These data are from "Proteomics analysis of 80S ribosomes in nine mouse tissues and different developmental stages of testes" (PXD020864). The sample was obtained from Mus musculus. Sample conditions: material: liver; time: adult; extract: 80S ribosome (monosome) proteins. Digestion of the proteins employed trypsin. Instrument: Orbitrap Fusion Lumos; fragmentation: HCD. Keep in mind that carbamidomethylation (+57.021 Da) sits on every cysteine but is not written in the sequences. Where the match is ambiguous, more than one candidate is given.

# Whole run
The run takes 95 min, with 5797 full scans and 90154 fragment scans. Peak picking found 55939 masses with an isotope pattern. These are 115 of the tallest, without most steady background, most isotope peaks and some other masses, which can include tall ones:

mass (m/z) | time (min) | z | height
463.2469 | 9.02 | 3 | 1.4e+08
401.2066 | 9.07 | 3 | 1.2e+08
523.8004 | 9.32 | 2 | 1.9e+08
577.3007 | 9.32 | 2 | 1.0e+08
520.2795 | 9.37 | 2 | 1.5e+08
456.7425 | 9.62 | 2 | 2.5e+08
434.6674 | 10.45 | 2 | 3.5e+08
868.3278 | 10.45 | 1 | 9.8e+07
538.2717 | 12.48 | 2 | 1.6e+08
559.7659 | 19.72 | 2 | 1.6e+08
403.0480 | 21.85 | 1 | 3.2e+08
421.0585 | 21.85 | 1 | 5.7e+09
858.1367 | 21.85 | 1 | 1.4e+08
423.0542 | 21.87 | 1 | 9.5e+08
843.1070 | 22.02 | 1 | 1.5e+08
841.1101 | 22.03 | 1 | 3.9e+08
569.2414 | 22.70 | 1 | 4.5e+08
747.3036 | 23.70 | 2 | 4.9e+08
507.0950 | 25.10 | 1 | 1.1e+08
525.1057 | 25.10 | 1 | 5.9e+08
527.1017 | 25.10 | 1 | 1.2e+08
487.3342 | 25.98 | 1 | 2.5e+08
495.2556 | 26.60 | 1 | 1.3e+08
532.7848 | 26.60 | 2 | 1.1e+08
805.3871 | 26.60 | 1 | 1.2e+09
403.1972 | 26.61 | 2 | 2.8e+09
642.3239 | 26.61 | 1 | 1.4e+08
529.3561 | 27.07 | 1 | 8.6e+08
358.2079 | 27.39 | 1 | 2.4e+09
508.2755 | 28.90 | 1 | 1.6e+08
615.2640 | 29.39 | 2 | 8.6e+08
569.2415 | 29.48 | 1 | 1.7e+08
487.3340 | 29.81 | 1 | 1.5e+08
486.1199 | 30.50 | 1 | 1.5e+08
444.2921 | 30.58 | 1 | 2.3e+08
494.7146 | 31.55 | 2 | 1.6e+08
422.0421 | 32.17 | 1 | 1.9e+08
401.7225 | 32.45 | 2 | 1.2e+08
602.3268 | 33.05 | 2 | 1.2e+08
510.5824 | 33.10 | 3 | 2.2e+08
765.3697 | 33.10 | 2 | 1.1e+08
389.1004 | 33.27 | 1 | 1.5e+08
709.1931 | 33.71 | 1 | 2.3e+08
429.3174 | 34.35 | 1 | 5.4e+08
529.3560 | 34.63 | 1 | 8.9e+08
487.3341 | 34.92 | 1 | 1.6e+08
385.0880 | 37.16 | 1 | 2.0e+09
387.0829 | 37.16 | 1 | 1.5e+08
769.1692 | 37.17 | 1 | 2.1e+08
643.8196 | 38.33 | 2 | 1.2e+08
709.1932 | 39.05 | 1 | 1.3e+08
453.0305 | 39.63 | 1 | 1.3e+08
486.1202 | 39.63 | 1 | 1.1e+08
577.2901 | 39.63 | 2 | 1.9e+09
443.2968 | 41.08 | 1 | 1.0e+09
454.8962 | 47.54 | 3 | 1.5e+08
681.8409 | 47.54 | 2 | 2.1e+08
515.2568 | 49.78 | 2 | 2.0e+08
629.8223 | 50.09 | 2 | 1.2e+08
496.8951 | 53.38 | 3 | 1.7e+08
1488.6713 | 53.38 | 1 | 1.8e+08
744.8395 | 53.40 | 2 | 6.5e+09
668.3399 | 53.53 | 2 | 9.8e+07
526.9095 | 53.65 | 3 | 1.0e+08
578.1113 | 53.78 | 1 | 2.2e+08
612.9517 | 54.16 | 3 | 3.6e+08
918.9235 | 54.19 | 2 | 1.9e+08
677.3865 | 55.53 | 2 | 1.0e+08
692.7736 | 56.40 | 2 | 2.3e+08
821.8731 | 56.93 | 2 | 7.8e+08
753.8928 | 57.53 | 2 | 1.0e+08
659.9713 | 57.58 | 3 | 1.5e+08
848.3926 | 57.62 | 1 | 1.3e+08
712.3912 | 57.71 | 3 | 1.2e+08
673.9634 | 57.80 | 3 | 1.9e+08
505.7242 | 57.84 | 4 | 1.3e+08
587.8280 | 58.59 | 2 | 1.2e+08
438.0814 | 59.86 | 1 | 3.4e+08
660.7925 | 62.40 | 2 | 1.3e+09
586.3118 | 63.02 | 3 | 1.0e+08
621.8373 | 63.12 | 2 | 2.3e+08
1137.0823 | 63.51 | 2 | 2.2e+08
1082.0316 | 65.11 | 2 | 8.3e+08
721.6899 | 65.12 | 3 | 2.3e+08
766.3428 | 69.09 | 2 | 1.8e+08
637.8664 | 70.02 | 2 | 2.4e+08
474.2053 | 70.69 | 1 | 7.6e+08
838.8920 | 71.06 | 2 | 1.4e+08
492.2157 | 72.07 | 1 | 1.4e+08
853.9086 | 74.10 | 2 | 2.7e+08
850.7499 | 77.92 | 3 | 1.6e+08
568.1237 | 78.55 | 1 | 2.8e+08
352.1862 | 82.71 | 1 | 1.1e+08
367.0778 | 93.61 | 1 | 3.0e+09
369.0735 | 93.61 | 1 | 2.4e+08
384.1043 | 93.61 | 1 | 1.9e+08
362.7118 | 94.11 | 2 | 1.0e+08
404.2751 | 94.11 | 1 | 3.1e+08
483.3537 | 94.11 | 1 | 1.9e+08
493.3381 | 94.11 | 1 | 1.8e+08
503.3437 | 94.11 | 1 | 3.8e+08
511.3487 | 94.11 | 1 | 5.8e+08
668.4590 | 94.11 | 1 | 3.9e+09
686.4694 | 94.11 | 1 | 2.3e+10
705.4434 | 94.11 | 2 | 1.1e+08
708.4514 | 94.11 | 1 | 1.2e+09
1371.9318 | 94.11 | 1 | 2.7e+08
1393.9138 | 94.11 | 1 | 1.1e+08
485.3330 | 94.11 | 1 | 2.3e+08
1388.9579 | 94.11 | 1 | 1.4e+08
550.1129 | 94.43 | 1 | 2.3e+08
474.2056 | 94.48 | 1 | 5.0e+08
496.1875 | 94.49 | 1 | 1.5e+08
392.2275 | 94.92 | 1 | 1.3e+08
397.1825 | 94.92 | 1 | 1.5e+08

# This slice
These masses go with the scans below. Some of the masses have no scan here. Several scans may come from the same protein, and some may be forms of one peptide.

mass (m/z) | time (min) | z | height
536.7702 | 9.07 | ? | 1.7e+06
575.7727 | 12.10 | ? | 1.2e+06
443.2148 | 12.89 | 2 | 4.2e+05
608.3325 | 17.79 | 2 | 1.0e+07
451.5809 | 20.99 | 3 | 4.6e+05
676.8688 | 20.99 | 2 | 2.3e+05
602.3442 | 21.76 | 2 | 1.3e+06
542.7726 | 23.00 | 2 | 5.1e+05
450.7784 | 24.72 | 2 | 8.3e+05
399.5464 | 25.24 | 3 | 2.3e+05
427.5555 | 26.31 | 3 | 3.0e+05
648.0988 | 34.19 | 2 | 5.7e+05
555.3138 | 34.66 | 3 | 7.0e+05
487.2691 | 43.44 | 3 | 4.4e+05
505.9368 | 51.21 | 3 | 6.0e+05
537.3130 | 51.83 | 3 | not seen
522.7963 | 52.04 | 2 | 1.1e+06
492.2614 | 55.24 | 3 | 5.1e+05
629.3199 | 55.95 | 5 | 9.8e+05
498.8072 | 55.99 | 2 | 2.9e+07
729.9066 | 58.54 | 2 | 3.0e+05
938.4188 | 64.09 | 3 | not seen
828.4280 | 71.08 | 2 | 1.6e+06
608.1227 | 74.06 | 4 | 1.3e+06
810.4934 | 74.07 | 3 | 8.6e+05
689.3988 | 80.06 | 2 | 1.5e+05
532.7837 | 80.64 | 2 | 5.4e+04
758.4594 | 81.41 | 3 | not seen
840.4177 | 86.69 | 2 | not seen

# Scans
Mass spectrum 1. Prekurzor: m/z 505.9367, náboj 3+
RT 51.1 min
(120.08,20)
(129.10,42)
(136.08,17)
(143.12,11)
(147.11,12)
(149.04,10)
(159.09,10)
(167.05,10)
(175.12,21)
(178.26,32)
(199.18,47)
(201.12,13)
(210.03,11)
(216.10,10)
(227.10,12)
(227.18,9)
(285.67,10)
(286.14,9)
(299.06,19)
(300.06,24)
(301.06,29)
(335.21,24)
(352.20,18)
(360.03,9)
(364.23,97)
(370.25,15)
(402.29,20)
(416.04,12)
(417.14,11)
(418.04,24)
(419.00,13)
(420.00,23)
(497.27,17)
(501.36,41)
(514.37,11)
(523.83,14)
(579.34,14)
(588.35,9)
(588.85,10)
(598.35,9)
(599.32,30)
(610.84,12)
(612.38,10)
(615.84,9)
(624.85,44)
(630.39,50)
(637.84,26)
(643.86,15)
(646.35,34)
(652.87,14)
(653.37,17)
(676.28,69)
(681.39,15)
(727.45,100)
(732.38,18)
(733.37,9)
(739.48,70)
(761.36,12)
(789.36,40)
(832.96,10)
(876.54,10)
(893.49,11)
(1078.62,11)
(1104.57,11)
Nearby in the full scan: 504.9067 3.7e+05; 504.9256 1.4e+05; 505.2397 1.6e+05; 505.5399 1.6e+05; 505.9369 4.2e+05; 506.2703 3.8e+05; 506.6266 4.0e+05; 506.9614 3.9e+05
Best match: KMWDDLPEVVRK (99%)
From: D-beta-hydroxybutyrate dehydrogenase, mitochondrial (Bdh1, Q80XN0)
Ions assigned:
* 727.45 = y6
* 364.23 = y6²⁺
* 676.28 = b5
* 630.39 = y5
* 129.10 = y1-H2O
* 501.36 = y4
* 789.36 = b6
* 402.29 = y3
* 147.11 = y1
* 761.36 = a6
* 417.14 = internal WDD
* 612.38 = y5-H2O
* 159.09 = immonium W

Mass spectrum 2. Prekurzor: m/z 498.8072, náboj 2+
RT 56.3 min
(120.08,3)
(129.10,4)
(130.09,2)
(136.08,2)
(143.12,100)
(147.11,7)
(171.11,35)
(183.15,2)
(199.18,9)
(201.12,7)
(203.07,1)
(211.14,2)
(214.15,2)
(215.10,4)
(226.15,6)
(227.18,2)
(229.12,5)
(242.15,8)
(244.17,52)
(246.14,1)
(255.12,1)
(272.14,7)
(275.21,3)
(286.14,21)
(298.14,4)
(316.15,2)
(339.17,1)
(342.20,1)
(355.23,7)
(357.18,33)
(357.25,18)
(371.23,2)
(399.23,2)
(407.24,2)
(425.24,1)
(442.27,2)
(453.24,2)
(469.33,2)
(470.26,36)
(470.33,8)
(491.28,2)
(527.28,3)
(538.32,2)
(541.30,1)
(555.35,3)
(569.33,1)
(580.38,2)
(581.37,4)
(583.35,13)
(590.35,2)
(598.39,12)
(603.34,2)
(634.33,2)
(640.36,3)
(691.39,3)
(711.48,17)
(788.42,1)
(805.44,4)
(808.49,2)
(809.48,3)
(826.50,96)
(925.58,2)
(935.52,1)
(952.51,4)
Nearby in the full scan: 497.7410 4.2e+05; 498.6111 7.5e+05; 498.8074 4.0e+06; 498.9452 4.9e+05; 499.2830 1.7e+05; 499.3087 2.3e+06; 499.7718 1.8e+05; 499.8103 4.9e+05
Best match: AVDLQILPK (99%)
From: Large ribosomal subunit protein eL6 (Rpl6, P47911)
Ions assigned:
* 143.12 = a2
* 826.50 = y7
* 244.17 = y2
* 470.26 = internal DLQI
* 171.11 = b2
* 357.18 = internal DLQ
* 286.14 = b3
* 357.25 = y3
* 711.48 = y6
* 598.39 = y5
* 242.15 = internal LQ
* 470.33 = y4
* 355.23 = internal LQI
* 147.11 = y1
* 201.12 = internal DL-CO
* 226.15 = y2-H2O
* 229.12 = internal DL
* 129.10 = y1-H2O
* 581.37 = y5-NH3
* 215.10 = internal VD
* 809.48 = y7-NH3
* 527.28 = b5
* 925.58 = y8
* 399.23 = b4
* 371.23 = a4
* 130.09 = y1-NH3
* 214.15 = internal LQ-CO
* 211.14 = internal LP
* 808.49 = y7-H2O
* 183.15 = internal LP-CO
Probably mixed in: IIDSLFNTVTDKK, 3+, precursor 498.61. Ions: b2 227.18, y2 275.21, b3 342.20, y4 491.28, y5 590.35, y7 805.44, y8 952.51

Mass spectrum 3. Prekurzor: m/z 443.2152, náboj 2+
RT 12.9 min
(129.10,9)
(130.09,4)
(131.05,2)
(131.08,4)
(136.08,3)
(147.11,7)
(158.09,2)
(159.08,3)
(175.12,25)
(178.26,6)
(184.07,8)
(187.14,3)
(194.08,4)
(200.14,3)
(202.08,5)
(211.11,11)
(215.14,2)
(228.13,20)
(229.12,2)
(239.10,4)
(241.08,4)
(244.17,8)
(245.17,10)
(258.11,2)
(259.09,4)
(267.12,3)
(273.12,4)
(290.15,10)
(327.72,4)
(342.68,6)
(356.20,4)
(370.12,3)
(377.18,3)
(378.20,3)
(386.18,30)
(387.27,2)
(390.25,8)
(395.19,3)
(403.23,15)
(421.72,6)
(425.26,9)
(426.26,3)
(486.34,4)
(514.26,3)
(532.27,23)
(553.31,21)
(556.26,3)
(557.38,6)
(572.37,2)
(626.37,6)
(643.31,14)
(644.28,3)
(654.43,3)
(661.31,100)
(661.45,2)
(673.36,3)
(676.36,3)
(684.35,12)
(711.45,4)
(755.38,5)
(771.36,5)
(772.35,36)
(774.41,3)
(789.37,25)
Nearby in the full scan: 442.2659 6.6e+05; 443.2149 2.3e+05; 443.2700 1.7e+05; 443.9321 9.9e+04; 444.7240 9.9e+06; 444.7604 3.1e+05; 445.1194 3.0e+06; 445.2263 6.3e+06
Best match: [Carbamyl]-SAMYSRK (85%); or none of these (15%)
From: Large ribosomal subunit protein eL6 (Rpl6, P47911)
Ions assigned:
* 553.31 = y4
* 684.35 = y5
* 129.10 = y1-H2O
* 184.07 = b2-H2O
* 390.25 = y3
* 147.11 = y1
* 342.68 = y5²⁺
* 202.08 = b2
* 130.09 = y1-NH3
* 378.20 = y6²⁺
* 136.08 = immonium Y
* 131.05 = b1

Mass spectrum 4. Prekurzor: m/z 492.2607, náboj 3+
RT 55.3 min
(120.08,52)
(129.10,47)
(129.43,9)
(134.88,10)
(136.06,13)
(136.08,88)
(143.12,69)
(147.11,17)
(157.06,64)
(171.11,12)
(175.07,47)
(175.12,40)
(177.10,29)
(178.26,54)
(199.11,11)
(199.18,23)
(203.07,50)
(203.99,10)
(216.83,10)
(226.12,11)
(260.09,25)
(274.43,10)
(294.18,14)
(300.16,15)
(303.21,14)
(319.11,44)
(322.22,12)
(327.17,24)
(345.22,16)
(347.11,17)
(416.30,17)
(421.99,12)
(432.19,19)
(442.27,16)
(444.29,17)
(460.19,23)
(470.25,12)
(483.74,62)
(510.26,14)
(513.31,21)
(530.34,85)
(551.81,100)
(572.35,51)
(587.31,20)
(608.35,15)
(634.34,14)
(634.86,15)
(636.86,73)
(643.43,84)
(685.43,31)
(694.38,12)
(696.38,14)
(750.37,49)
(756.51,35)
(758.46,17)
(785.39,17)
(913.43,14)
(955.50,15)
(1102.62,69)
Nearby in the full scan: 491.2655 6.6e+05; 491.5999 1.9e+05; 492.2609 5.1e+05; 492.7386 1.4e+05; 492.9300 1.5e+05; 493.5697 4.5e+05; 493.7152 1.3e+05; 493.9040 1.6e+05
Best match: DSGLRAIENLMQK (35%); or none of these (65%)
From: Zinc-regulated GTPase metalloprotein activator 1 (Zng1, Q8VEH6), if the peptide is right
Ions assigned:
* 551.81 = y9²⁺
* 636.86 = y11²⁺
* 1102.62 = y9
* 203.07 = b2
* 129.10 = y1-H2O
* 175.07 = a2
* 260.09 = b3
* 147.11 = y1
* 608.35 = y10²⁺

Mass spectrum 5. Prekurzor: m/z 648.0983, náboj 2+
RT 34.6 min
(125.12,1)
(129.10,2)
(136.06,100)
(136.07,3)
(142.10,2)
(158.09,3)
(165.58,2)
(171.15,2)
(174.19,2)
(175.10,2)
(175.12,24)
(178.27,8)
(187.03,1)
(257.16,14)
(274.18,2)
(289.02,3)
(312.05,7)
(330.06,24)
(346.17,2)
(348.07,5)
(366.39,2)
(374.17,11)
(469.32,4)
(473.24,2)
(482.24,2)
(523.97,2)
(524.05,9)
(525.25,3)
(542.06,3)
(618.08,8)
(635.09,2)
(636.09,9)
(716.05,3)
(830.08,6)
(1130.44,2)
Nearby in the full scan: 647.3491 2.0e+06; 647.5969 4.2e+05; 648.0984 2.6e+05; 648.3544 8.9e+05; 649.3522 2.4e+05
Best match: no reliable match

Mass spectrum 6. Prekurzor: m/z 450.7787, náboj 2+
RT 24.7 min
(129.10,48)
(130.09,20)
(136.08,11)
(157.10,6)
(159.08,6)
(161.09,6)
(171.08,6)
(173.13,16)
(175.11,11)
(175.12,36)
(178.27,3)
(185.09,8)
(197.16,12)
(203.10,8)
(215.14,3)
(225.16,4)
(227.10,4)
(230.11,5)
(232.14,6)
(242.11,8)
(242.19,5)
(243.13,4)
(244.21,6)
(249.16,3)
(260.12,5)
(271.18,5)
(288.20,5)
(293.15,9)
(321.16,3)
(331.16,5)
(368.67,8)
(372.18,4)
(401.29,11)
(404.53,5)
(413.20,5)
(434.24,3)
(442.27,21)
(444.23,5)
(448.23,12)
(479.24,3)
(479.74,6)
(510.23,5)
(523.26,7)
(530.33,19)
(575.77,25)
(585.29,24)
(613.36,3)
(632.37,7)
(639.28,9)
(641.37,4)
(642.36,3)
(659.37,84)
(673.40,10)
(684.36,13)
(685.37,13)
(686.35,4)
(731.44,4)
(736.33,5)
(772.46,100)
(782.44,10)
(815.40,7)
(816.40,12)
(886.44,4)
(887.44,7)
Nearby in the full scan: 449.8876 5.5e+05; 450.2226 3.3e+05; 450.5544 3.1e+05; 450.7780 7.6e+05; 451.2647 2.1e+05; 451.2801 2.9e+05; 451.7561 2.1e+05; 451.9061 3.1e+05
Best match: KLEELIR (99%)
From: Superkiller complex protein 2 (Skic2, Q6NZR5) (or a close relative)
Ions assigned:
* 772.46 = y6
* 659.37 = y5
* 175.12 = y1
* 442.27 = p-NH3²⁺
* 530.33 = y4
* 401.29 = y3
* 288.20 = y2
* 271.18 = y2-NH3
* 242.19 = b2
* 372.18 = internal LEE
* 243.13 = internal LE
* 225.16 = b2-NH3
* 215.14 = internal LE-CO
* 613.36 = b5
Probably mixed in: TTTSAAMVHCLR, 3+, precursor 449.89. Ions: b2 203.10, y3 448.23, y4 585.29, y5 684.36, y6 815.40, y7 886.44

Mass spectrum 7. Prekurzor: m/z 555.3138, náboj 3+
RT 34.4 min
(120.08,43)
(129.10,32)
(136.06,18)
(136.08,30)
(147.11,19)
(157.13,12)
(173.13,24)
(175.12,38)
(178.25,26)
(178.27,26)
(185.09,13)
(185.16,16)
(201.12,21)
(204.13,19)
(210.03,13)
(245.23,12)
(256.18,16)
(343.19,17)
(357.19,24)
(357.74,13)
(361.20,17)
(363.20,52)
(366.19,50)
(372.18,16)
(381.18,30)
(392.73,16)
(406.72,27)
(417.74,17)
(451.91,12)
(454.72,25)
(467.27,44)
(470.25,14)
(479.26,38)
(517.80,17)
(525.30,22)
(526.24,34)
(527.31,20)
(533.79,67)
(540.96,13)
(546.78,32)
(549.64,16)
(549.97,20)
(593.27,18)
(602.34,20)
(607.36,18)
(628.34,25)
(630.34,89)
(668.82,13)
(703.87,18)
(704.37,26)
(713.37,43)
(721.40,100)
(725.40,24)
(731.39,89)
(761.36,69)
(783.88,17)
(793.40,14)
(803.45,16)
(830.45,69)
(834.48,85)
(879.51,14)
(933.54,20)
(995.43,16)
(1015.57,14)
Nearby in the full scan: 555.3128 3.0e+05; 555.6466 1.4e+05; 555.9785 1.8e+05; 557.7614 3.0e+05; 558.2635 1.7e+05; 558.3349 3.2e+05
Best match: RVPGGYTVINKFQGK (99%)
From: Homogentisate 1,2-dioxygenase (Hgd, O09173)
Ions assigned:
* 721.40 = y6
* 731.39 = b7
* 630.34 = b6
* 834.48 = y7
* 830.45 = b8
* 366.19 = b7²⁺
* 467.27 = b5
* 120.08 = b2-NH3²⁺
* 713.37 = b7-H2O
* 479.26 = y4
* 129.10 = y1-H2O
* 136.08 = immonium Y
* 406.72 = b8-H2O²⁺
* 704.37 = y6-NH3
* 357.19 = b7-H2O²⁺
* 173.13 = internal TV-CO
* 201.12 = internal TV
* 933.54 = y8
* 602.34 = a6
* 204.13 = y2
* 147.11 = y1
* 607.36 = y5
* 361.20 = y6²⁺
* 417.74 = y7²⁺
* 517.80 = y9²⁺
* 549.64 = p-NH3³⁺
* 256.18 = b2

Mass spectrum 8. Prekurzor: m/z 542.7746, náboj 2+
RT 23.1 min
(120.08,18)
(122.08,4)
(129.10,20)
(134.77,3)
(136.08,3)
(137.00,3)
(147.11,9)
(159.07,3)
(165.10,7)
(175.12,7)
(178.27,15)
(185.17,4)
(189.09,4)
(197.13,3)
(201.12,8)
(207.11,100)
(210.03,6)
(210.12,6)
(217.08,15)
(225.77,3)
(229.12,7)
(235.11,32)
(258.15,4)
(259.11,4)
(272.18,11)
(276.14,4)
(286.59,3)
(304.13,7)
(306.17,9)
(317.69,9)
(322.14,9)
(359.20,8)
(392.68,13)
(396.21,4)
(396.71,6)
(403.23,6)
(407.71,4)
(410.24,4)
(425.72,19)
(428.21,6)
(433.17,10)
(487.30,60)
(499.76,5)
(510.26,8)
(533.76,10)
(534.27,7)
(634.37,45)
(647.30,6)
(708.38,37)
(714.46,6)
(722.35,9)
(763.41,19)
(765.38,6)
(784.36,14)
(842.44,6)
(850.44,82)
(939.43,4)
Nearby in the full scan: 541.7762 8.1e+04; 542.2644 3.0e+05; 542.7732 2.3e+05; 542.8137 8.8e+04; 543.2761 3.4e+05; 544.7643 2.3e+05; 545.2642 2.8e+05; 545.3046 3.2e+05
Best match: SFSEFPSRK (99%)
From: Superkiller complex protein 2 (Skic2, Q6NZR5)
Ions assigned:
* 207.11 = a2
* 850.44 = y7
* 487.30 = y4
* 634.37 = y5
* 235.11 = b2
* 129.10 = y1-H2O
* 763.41 = y6
* 425.72 = y7²⁺
* 120.08 = immonium F
* 217.08 = internal SE
* 433.17 = b4-H2O
* 322.14 = b3
* 317.69 = y5²⁺
* 147.11 = y1
* 304.13 = b3-H2O
* 534.27 = p-NH3²⁺
* 189.09 = internal SE-CO

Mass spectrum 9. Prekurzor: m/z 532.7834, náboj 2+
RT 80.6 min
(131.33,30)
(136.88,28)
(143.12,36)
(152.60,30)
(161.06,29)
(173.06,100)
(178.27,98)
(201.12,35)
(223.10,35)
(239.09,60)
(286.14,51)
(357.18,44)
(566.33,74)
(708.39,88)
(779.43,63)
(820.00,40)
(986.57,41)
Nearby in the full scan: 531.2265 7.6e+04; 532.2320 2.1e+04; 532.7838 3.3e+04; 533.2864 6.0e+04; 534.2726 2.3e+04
Best match: [Carbamyl]-ELAFLEATK (40%); or none of these (60%)
From: Ethanolamine-phosphate cytidylyltransferase (Pcyt2, Q922E4), if the peptide is right
Ions assigned:
* 173.06 = b1
* 708.39 = y6
* 779.43 = y7
* 286.14 = b2
* 357.18 = b3

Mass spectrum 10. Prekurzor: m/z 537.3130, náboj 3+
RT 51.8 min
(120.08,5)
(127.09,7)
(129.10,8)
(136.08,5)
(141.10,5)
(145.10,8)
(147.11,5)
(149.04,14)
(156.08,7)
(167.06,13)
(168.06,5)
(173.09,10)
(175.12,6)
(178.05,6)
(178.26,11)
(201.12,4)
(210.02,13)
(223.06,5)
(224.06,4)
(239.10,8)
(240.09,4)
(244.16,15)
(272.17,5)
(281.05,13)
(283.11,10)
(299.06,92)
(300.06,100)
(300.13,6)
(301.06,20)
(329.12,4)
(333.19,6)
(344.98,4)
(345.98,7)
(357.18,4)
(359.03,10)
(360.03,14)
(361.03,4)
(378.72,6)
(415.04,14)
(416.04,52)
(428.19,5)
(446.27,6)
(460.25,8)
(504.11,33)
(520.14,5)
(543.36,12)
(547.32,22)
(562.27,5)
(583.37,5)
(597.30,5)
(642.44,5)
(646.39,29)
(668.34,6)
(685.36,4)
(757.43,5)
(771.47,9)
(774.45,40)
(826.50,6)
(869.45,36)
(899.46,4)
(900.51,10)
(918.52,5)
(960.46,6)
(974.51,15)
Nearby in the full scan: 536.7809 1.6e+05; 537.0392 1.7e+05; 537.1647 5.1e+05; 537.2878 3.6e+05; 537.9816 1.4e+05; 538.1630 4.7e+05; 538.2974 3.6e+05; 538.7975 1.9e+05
Best match: K[Carbamyl]ADQKAVDLQILPK (25%); or KADQK[Carbamyl]AVDLQILPK (15%); or none of these (60%)
From: Large ribosomal subunit protein eL6 (Rpl6, P47911), if the peptide is right
Ions assigned (top candidate):
* 244.16 = y2
* 129.10 = y1-H2O
* 668.34 = b6-NH3
* 826.50 = y7
* 147.11 = y1
* 597.30 = b5-NH3
* 899.46 = b8
* 685.36 = b6

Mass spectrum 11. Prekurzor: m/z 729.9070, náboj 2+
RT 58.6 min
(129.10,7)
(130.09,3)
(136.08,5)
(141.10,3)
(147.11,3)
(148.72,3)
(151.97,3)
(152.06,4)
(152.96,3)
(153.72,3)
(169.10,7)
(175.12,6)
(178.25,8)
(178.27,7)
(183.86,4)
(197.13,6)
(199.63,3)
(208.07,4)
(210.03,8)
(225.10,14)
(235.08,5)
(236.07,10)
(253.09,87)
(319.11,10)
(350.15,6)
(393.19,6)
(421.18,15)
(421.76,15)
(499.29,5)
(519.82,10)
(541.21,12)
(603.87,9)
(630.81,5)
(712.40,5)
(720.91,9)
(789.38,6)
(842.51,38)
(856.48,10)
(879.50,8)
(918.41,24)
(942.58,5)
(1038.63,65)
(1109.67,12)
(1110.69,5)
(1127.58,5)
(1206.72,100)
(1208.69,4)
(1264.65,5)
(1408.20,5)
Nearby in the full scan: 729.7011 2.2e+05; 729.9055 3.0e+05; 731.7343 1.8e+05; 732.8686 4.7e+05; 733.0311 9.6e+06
Best match: DHPAPVPGLLSLSR (90%)
From: Superkiller complex protein 2 (Skic2, Q6NZR5)
Ions assigned:
* 1206.72 = y12
* 253.09 = b2
* 1038.63 = y10
* 842.51 = y8
* 421.76 = y8²⁺
* 421.18 = b4
* 225.10 = a2
* 1109.67 = y11
* 519.82 = y10²⁺
* 720.91 = p-H2O²⁺
* 603.87 = y12²⁺
* 169.10 = internal PA
* 197.13 = internal PV
* 393.19 = a4
* 350.15 = b3
* 175.12 = y1
* 235.08 = b2-H2O
* 141.10 = internal PA-CO

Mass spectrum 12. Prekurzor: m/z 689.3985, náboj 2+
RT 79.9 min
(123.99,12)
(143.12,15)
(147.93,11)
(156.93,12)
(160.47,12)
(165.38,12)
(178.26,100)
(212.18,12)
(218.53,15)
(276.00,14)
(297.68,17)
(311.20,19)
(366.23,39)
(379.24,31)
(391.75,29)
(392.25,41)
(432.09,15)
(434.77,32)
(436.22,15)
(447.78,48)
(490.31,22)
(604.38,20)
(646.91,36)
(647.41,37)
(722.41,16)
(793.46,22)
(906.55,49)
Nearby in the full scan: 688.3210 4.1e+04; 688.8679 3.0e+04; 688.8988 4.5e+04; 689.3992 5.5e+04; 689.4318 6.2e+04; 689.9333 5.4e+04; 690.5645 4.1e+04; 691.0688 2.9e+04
Best match: none found

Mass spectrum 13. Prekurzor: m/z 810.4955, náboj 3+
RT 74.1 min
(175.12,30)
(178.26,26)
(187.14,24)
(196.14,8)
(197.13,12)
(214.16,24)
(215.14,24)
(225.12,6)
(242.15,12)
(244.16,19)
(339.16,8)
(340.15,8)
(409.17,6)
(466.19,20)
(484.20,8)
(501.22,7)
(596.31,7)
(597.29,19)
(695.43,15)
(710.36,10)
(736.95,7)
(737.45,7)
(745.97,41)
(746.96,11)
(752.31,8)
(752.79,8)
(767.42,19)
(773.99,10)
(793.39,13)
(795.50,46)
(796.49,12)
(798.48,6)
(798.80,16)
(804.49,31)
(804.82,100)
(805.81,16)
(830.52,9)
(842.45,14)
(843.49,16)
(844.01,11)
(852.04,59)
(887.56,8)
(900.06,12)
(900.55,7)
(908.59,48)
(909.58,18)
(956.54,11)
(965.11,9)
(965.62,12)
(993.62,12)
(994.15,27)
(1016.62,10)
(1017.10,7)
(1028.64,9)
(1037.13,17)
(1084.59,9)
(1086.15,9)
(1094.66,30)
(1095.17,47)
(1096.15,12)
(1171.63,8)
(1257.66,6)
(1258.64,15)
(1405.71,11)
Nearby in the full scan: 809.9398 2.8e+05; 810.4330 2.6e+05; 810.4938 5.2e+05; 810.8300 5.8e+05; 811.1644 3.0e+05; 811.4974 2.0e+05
Best match: QLDSGLLLVTGPLVINRVPLRR (90%)
From: Large ribosomal subunit protein eL6 (Rpl6, P47911)
Ions assigned:
* 804.82 = p-NH3³⁺
* 852.04 = y15²⁺
* 908.59 = y16²⁺
* 1095.17 = y20²⁺ isotope
* 795.50 = y14²⁺
* 745.97 = y13²⁺
* 804.49 = p-H2O³⁺
* 175.12 = y1
* 1094.66 = y20²⁺
* 214.16 = a2
* 597.29 = b6-NH3
* 695.43 = y12²⁺
* 197.13 = internal VP
* 993.62 = y18²⁺
* 242.15 = b2
* 900.06 = y16-NH3²⁺
* 710.36 = b7-NH3
* 1028.64 = y19-NH3²⁺
* 1086.15 = y20-NH3²⁺
* 965.11 = y17²⁺
* 340.15 = b3-NH3
* 484.20 = b5-NH3
* 339.16 = b3-H2O
* 737.45 = y13-NH3²⁺
* 736.95 = y13-H2O²⁺
* 596.31 = b6-H2O
* 501.22 = b5
* 225.12 = b2-NH3

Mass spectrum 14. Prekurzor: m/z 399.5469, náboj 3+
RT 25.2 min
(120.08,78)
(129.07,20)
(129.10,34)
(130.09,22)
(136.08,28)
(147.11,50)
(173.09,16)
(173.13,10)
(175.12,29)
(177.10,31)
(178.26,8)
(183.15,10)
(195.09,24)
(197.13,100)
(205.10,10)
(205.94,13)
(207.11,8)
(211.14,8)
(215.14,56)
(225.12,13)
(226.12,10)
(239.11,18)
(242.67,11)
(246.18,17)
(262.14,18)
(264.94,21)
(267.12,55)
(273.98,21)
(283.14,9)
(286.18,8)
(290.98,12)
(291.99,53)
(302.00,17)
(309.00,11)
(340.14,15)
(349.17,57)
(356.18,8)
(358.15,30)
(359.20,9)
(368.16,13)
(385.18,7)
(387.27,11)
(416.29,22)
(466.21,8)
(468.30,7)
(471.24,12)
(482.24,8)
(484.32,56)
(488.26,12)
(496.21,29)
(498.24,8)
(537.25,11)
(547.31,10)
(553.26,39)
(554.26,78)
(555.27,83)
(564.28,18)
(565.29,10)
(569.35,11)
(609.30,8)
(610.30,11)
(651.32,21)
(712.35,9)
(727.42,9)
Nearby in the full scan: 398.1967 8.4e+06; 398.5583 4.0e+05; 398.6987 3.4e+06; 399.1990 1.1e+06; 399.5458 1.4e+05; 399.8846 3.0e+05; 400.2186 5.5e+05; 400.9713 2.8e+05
Best match: AHEQALADLTK (90%)
From: Superkiller complex protein 2 (Skic2, Q6NZR5)
Ions assigned:
* 147.11 = y1
* 129.10 = y1-H2O
* 130.09 = y1-NH3
* 537.25 = b5
* 547.31 = y5
* 466.21 = b4

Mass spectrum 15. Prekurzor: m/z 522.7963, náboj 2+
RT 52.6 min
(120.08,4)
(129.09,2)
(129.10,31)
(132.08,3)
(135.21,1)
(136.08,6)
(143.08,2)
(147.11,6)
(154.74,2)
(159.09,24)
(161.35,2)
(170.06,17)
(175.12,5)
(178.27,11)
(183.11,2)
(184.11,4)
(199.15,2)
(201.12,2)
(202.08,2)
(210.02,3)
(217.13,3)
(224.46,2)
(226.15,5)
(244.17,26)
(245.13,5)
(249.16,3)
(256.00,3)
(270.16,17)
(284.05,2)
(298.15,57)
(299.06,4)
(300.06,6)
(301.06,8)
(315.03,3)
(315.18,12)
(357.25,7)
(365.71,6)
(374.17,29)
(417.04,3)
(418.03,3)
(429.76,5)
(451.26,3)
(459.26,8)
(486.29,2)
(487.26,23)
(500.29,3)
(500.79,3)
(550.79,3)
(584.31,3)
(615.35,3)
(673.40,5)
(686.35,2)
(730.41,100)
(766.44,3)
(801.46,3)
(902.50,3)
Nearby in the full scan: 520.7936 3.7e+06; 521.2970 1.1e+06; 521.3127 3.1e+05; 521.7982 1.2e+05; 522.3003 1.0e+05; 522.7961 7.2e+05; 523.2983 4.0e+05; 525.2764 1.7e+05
Best match: WKPFEIPK (99%)
From: Homogentisate 1,2-dioxygenase (Hgd, O09173)
Ions assigned:
* 730.41 = y6
* 298.15 = b2-NH3
* 129.10 = y1-H2O
* 374.17 = internal PFE
* 244.17 = y2
* 159.09 = immonium W
* 487.26 = internal PFEI
* 315.18 = b2
* 357.25 = y3
* 365.71 = y6²⁺
* 147.11 = y1
* 245.13 = internal PF
* 429.76 = y7²⁺
* 226.15 = y2-H2O
* 120.08 = immonium F
* 615.35 = y5-H2O
* 584.31 = internal PFEIP
* 217.13 = internal PF-CO
* 486.29 = y4

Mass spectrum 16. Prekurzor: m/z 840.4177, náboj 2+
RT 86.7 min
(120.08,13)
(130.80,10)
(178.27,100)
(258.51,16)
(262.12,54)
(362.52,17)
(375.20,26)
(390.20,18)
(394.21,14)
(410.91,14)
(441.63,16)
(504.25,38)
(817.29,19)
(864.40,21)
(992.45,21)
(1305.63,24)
Best match: [Carbamyl]-AFLEALQNQAETSSK (40%); or none of these (60%)
From: Heat shock protein 75 kDa, mitochondrial (Trap1, Q9CQN1), if the peptide is right
Ions assigned:
* 262.12 = b2
* 504.25 = b4
* 375.20 = b3
* 1305.63 = y12
* 992.45 = y9
* 864.40 = y8
* 390.20 = internal FLE
* 120.08 = immonium F

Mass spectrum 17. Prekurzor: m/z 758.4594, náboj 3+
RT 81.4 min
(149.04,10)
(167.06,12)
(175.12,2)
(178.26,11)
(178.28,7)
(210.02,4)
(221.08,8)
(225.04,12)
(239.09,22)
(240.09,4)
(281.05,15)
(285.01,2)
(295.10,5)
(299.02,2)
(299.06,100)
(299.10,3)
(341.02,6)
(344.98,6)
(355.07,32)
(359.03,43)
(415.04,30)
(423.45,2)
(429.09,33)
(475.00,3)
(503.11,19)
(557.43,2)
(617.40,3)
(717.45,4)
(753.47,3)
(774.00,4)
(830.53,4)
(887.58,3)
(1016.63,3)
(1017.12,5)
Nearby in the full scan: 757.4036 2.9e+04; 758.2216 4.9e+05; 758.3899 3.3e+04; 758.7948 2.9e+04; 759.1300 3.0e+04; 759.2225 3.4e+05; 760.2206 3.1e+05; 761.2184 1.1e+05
Relative to scan 13, this peptide measures about 156.11 Da lighter. Shared peaks include that scan's y1. Moved by the same mass, divided by the ion's charge: scan 13's y14²⁺ to 717.45 (y13²⁺ here), y15²⁺ to 774.00 (y14²⁺ here), y16²⁺ to 830.53 (y15²⁺ here), y20²⁺ to 1016.63 (y19²⁺ here).
Best match: QLDSGLLLVTGPLVINRVPLR (90%)
From: Large ribosomal subunit protein eL6 (Rpl6, P47911)
Ions assigned:
* 774.00 = y14²⁺
* 830.53 = y15²⁺
* 717.45 = y13²⁺
* 617.40 = y11²⁺
* 1016.63 = y19²⁺
* 175.12 = y1

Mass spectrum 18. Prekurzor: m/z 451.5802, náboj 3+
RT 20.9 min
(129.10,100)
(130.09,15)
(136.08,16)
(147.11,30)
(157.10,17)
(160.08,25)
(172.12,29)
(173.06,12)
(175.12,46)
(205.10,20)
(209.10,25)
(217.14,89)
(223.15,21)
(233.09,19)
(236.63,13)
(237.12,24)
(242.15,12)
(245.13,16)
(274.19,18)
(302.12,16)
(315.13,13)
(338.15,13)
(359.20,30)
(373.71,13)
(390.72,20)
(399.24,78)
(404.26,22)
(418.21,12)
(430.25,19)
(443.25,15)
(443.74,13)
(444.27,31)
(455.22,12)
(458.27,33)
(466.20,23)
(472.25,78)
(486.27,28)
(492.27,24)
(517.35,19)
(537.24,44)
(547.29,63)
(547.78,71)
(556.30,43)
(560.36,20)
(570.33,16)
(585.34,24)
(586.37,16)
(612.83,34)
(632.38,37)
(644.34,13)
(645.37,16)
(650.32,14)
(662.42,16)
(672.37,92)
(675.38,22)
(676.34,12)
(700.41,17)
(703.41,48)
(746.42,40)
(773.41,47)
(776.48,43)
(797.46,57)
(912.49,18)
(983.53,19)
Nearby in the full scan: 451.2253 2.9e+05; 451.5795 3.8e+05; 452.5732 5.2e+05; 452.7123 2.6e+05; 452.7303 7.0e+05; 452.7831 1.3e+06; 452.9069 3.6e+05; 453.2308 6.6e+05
Relative to scan 14, the neutral mass is about 156.10 Da heavier. The peaks in common include scan 14's b4 and b5. Moved by the same mass: scan 14's y5 to 703.41 (y6 here).
Best match: AHEQALADLTKR (99%)
From: Superkiller complex protein 2 (Skic2, Q6NZR5)
Ions assigned:
* 703.41 = y6
* 175.12 = y1
* 537.24 = b5
* 632.38 = y5
* 444.27 = y8²⁺
* 209.10 = b2
* 466.20 = b4
* 404.26 = y3
* 517.35 = y4
* 650.32 = b6
* 338.15 = b3

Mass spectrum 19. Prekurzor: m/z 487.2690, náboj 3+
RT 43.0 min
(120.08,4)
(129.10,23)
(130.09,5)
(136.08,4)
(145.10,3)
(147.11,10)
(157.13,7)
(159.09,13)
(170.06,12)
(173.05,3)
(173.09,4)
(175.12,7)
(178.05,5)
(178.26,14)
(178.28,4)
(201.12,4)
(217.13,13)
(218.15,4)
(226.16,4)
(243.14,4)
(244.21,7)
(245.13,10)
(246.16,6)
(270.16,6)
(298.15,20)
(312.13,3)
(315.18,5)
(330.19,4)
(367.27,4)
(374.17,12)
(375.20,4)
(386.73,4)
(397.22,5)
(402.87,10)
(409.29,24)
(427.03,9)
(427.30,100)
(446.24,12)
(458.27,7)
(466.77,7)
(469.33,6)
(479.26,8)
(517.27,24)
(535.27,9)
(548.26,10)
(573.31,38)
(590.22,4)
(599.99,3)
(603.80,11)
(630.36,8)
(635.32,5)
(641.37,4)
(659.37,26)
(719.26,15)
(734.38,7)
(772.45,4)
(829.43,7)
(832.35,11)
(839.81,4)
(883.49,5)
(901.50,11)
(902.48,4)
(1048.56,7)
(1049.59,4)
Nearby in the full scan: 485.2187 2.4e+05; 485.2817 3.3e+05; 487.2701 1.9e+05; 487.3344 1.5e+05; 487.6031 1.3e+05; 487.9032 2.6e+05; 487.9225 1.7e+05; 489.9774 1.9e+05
Compared with scan 15, the neutral mass is about 415.21 Da heavier. Recurring here: scan 15's b2 and y1. Moved by the same mass, divided by the ion's charge: scan 15's y2 to 659.37 (y6 here), y3 to 772.45 (y7 here), y4 to 901.50 (y8 here), y6²⁺ to 573.31 (y10²⁺ here).
Best match: WKPFEIPKASEK (99%)
From: Homogentisate 1,2-dioxygenase (Hgd, O09173)
Ions assigned:
* 573.31 = y10²⁺
* 659.37 = y6
* 129.10 = y1-H2O
* 298.15 = b2-NH3
* 159.09 = immonium W
* 374.17 = internal PFE
* 901.50 = y8
* 147.11 = y1
* 1048.56 = y9
* 315.18 = b2
* 883.49 = y8-H2O
* 130.09 = y1-NH3
* 772.45 = y7
* 330.19 = y6²⁺
* 173.09 = y3-H2O²⁺
* 120.08 = immonium F
* 386.73 = y7²⁺
Probably mixed in: SSHYDELLAAEAR, 3+, precursor 487.90. Ions: y1 175.12, y2 246.16, b3 312.13, y3 375.20, y4 446.24, y5 517.27, b5 590.22, y6 630.36, b6 719.26, b7 832.35

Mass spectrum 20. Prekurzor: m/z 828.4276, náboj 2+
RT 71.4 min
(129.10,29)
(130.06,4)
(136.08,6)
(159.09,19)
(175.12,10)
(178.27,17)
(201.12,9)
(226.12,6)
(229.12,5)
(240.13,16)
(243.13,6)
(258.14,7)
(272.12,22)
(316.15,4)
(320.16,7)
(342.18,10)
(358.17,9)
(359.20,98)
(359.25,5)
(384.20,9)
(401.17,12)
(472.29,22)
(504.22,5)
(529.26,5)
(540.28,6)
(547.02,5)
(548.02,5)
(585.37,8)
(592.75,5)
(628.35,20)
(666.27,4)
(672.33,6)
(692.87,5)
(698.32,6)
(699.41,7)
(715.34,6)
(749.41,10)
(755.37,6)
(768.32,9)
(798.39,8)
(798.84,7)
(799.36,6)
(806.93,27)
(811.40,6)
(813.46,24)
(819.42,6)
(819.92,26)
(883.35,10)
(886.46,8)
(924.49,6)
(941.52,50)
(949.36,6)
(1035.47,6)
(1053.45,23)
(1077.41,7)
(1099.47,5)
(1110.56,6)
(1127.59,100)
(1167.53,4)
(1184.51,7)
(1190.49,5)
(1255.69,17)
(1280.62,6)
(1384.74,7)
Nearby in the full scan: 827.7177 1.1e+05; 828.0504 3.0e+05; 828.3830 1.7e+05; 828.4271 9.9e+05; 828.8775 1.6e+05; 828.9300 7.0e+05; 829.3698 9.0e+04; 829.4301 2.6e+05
Best match: [Carbamyl]-DLEKWQNNLLPSR (85%); or none of these (15%)
From: Small ribosomal subunit protein uS8 (Rps15a, P62245)
Ions assigned:
* 1127.59 = y9
* 359.20 = y3
* 941.52 = y8
* 819.92 = p-NH3²⁺
* 813.46 = y7
* 272.12 = b2
* 472.29 = y4
* 628.35 = y10²⁺
* 159.09 = immonium W
* 1255.69 = y10
* 240.13 = internal EK-H2O
* 401.17 = b3
* 175.12 = y1
* 749.41 = y12²⁺
* 342.18 = y3-NH3
* 585.37 = y5
* 699.41 = y6
* 258.14 = internal EK
* 1384.74 = y11
* 924.49 = y8-NH3
* 243.13 = internal LE
* 1110.56 = y9-NH3
* 1280.62 = b10-NH3
* 715.34 = b5
* 819.42 = p-H2O²⁺
* 692.87 = y11²⁺
* 529.26 = b4
* 1167.53 = b9-NH3

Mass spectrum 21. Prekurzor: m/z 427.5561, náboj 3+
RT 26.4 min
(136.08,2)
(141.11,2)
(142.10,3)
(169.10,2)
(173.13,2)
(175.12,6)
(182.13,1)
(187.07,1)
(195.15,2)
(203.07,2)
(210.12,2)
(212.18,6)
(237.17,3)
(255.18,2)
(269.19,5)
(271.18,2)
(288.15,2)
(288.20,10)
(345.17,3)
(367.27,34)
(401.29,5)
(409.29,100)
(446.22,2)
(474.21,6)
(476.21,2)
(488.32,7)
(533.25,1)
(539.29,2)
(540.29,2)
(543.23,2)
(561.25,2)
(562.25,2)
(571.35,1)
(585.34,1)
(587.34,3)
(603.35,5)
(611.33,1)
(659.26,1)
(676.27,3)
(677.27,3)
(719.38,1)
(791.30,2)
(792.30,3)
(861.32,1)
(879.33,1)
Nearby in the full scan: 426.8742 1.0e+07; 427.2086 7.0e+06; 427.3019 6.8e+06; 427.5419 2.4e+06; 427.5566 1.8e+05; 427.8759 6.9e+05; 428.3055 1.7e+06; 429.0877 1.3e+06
Best match: GRVPEMADLHR (85%); or none of these (15%)
From: Superkiller complex protein 2 (Skic2, Q6NZR5)
Ions assigned:
* 175.12 = y1
* 539.29 = b5
* 540.29 = y4
* 476.21 = y8-NH3²⁺
* 611.33 = y5

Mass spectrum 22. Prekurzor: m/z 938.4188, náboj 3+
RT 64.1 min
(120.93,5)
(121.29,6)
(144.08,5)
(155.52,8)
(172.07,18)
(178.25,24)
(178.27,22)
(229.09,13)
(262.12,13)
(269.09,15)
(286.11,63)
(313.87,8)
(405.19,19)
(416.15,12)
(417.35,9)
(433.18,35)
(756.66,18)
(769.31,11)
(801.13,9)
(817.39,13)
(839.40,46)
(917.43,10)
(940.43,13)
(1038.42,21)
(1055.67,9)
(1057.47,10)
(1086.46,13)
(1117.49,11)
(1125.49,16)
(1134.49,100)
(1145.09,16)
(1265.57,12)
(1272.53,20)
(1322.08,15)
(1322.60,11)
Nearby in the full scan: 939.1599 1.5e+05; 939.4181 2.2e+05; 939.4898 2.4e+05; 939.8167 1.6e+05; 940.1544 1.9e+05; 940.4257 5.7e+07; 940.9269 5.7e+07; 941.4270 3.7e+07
Best match: [Carbamyl]-QGGFLPGGGSLHSAMTPHGPDADCFEK (40%); or none of these (60%)
From: Homogentisate 1,2-dioxygenase (Hgd, O09173), if the peptide is right
Ions assigned:
* 1134.49 = y22²⁺
* 286.11 = b3
* 433.18 = b4
* 1038.42 = y9
* 1272.53 = y11
* 405.19 = a4
* 172.07 = b1
* 1125.49 = y22-H2O²⁺
* 269.09 = b3-NH3
* 229.09 = b2
* 262.12 = internal GGF
* 416.15 = b4-NH3
* 769.31 = y6
* 1057.47 = y20²⁺
* 144.08 = a1

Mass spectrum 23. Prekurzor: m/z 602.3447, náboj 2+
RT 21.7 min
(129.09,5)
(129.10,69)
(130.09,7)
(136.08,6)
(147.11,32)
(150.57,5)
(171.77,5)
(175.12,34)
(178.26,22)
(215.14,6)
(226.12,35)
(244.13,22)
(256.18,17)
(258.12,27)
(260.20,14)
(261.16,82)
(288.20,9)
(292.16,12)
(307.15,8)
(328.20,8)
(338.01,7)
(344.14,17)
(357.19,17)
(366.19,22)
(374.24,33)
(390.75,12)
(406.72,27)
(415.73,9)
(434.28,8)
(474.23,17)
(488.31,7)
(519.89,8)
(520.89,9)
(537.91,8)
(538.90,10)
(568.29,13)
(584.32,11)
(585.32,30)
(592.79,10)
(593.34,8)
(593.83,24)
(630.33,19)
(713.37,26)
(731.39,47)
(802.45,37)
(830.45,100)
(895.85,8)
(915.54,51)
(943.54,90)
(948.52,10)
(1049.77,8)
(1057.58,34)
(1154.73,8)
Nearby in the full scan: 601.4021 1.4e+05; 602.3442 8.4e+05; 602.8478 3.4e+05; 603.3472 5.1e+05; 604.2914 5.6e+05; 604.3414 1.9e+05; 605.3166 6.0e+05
Against scan 7, this peptide measures about 460.24 Da lighter. Recurring here: that scan's b2, b6, b7, b7²⁺, b8 and y1. Moved by the same mass: scan 7's y6 to 261.16 (y2 here), y7 to 374.24 (y3 here).
Best match: RVPGGYTVINK (99%)
From: Homogentisate 1,2-dioxygenase (Hgd, O09173)
Ions assigned:
* 830.45 = b8
* 943.54 = b9
* 261.16 = y2
* 129.10 = y1-H2O
* 915.54 = a9
* 731.39 = b7
* 802.45 = a8
* 1057.58 = b10
* 374.24 = y3
* 147.11 = y1
* 406.72 = b8-H2O²⁺
* 713.37 = b7-H2O
* 593.83 = p-NH3²⁺
* 244.13 = y2-NH3
* 366.19 = b7²⁺
* 630.33 = b6
* 357.19 = b7-H2O²⁺
* 256.18 = b2
* 948.52 = y9
* 415.73 = b8²⁺
* 593.34 = p-H2O²⁺
* 130.09 = y1-NH3
* 136.08 = immonium Y

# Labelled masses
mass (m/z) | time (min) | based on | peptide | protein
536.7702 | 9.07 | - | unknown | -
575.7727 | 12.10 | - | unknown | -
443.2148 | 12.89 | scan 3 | [Carbamyl]-SAMYSRK | Rpl6
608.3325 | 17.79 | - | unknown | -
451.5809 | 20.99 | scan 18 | AHEQALADLTKR | Skic2
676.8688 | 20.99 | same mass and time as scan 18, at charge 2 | AHEQALADLTKR | Skic2
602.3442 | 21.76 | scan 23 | RVPGGYTVINK | Hgd
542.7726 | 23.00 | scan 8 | SFSEFPSRK | Skic2
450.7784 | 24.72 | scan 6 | KLEELIR | Skic2 (or a close relative)
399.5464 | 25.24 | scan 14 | AHEQALADLTK | Skic2
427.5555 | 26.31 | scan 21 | GRVPEMADLHR | Skic2
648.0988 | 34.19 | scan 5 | unknown | -
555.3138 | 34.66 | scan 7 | RVPGGYTVINKFQGK | Hgd
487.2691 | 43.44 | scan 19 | WKPFEIPKASEK | Hgd
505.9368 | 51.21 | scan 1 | KMWDDLPEVVRK | Bdh1
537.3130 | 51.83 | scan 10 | K[Carbamyl]ADQKAVDLQILPK (only a guess) | Rpl6, if the peptide is right
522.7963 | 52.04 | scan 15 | WKPFEIPK | Hgd
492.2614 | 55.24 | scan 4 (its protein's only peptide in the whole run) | DSGLRAIENLMQK (only a guess) | Zng1, if the peptide is right (rests on one peptide)
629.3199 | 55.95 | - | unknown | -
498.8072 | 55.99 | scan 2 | AVDLQILPK | Rpl6
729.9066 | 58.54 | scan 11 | DHPAPVPGLLSLSR | Skic2
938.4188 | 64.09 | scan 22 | [Carbamyl]-QGGFLPGGGSLHSAMTPHGPDADCFEK (only a guess) | Hgd, if the peptide is right
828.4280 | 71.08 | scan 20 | [Carbamyl]-DLEKWQNNLLPSR | Rps15a
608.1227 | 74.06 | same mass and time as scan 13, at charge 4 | QLDSGLLLVTGPLVINRVPLRR | Rpl6
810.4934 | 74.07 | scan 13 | QLDSGLLLVTGPLVINRVPLRR | Rpl6
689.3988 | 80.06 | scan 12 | unknown | -
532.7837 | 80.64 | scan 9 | [Carbamyl]-ELAFLEATK (only a guess) | Pcyt2, if the peptide is right
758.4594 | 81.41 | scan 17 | QLDSGLLLVTGPLVINRVPLR | Rpl6
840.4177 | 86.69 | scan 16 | [Carbamyl]-AFLEALQNQAETSSK (only a guess) | Trap1, if the peptide is right

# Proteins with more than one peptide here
- Scans 2, 3, 13 and 17: 4 peptides of Large ribosomal subunit protein eL6 (Rpl6, P47911). These scans cover residues 67-73, 175-196 and 260-268 of its 296 residues. Scan 10 may belong here too.
- Scans 6, 8, 11, 14, 18 and 21: 6 peptides of Superkiller complex protein 2 (Skic2, Q6NZR5). These scans cover residues 200-213, 718-728, 766-774, 778-789 and 1002-1008 of its 1244 residues. 1 of the peptides could also come from a close relative.
- Scans 7, 15, 19 and 23: 4 peptides of Homogentisate 1,2-dioxygenase (Hgd, O09173). These scans cover residues 97-108 and 238-252 of its 445 residues. Scan 22 may belong here too.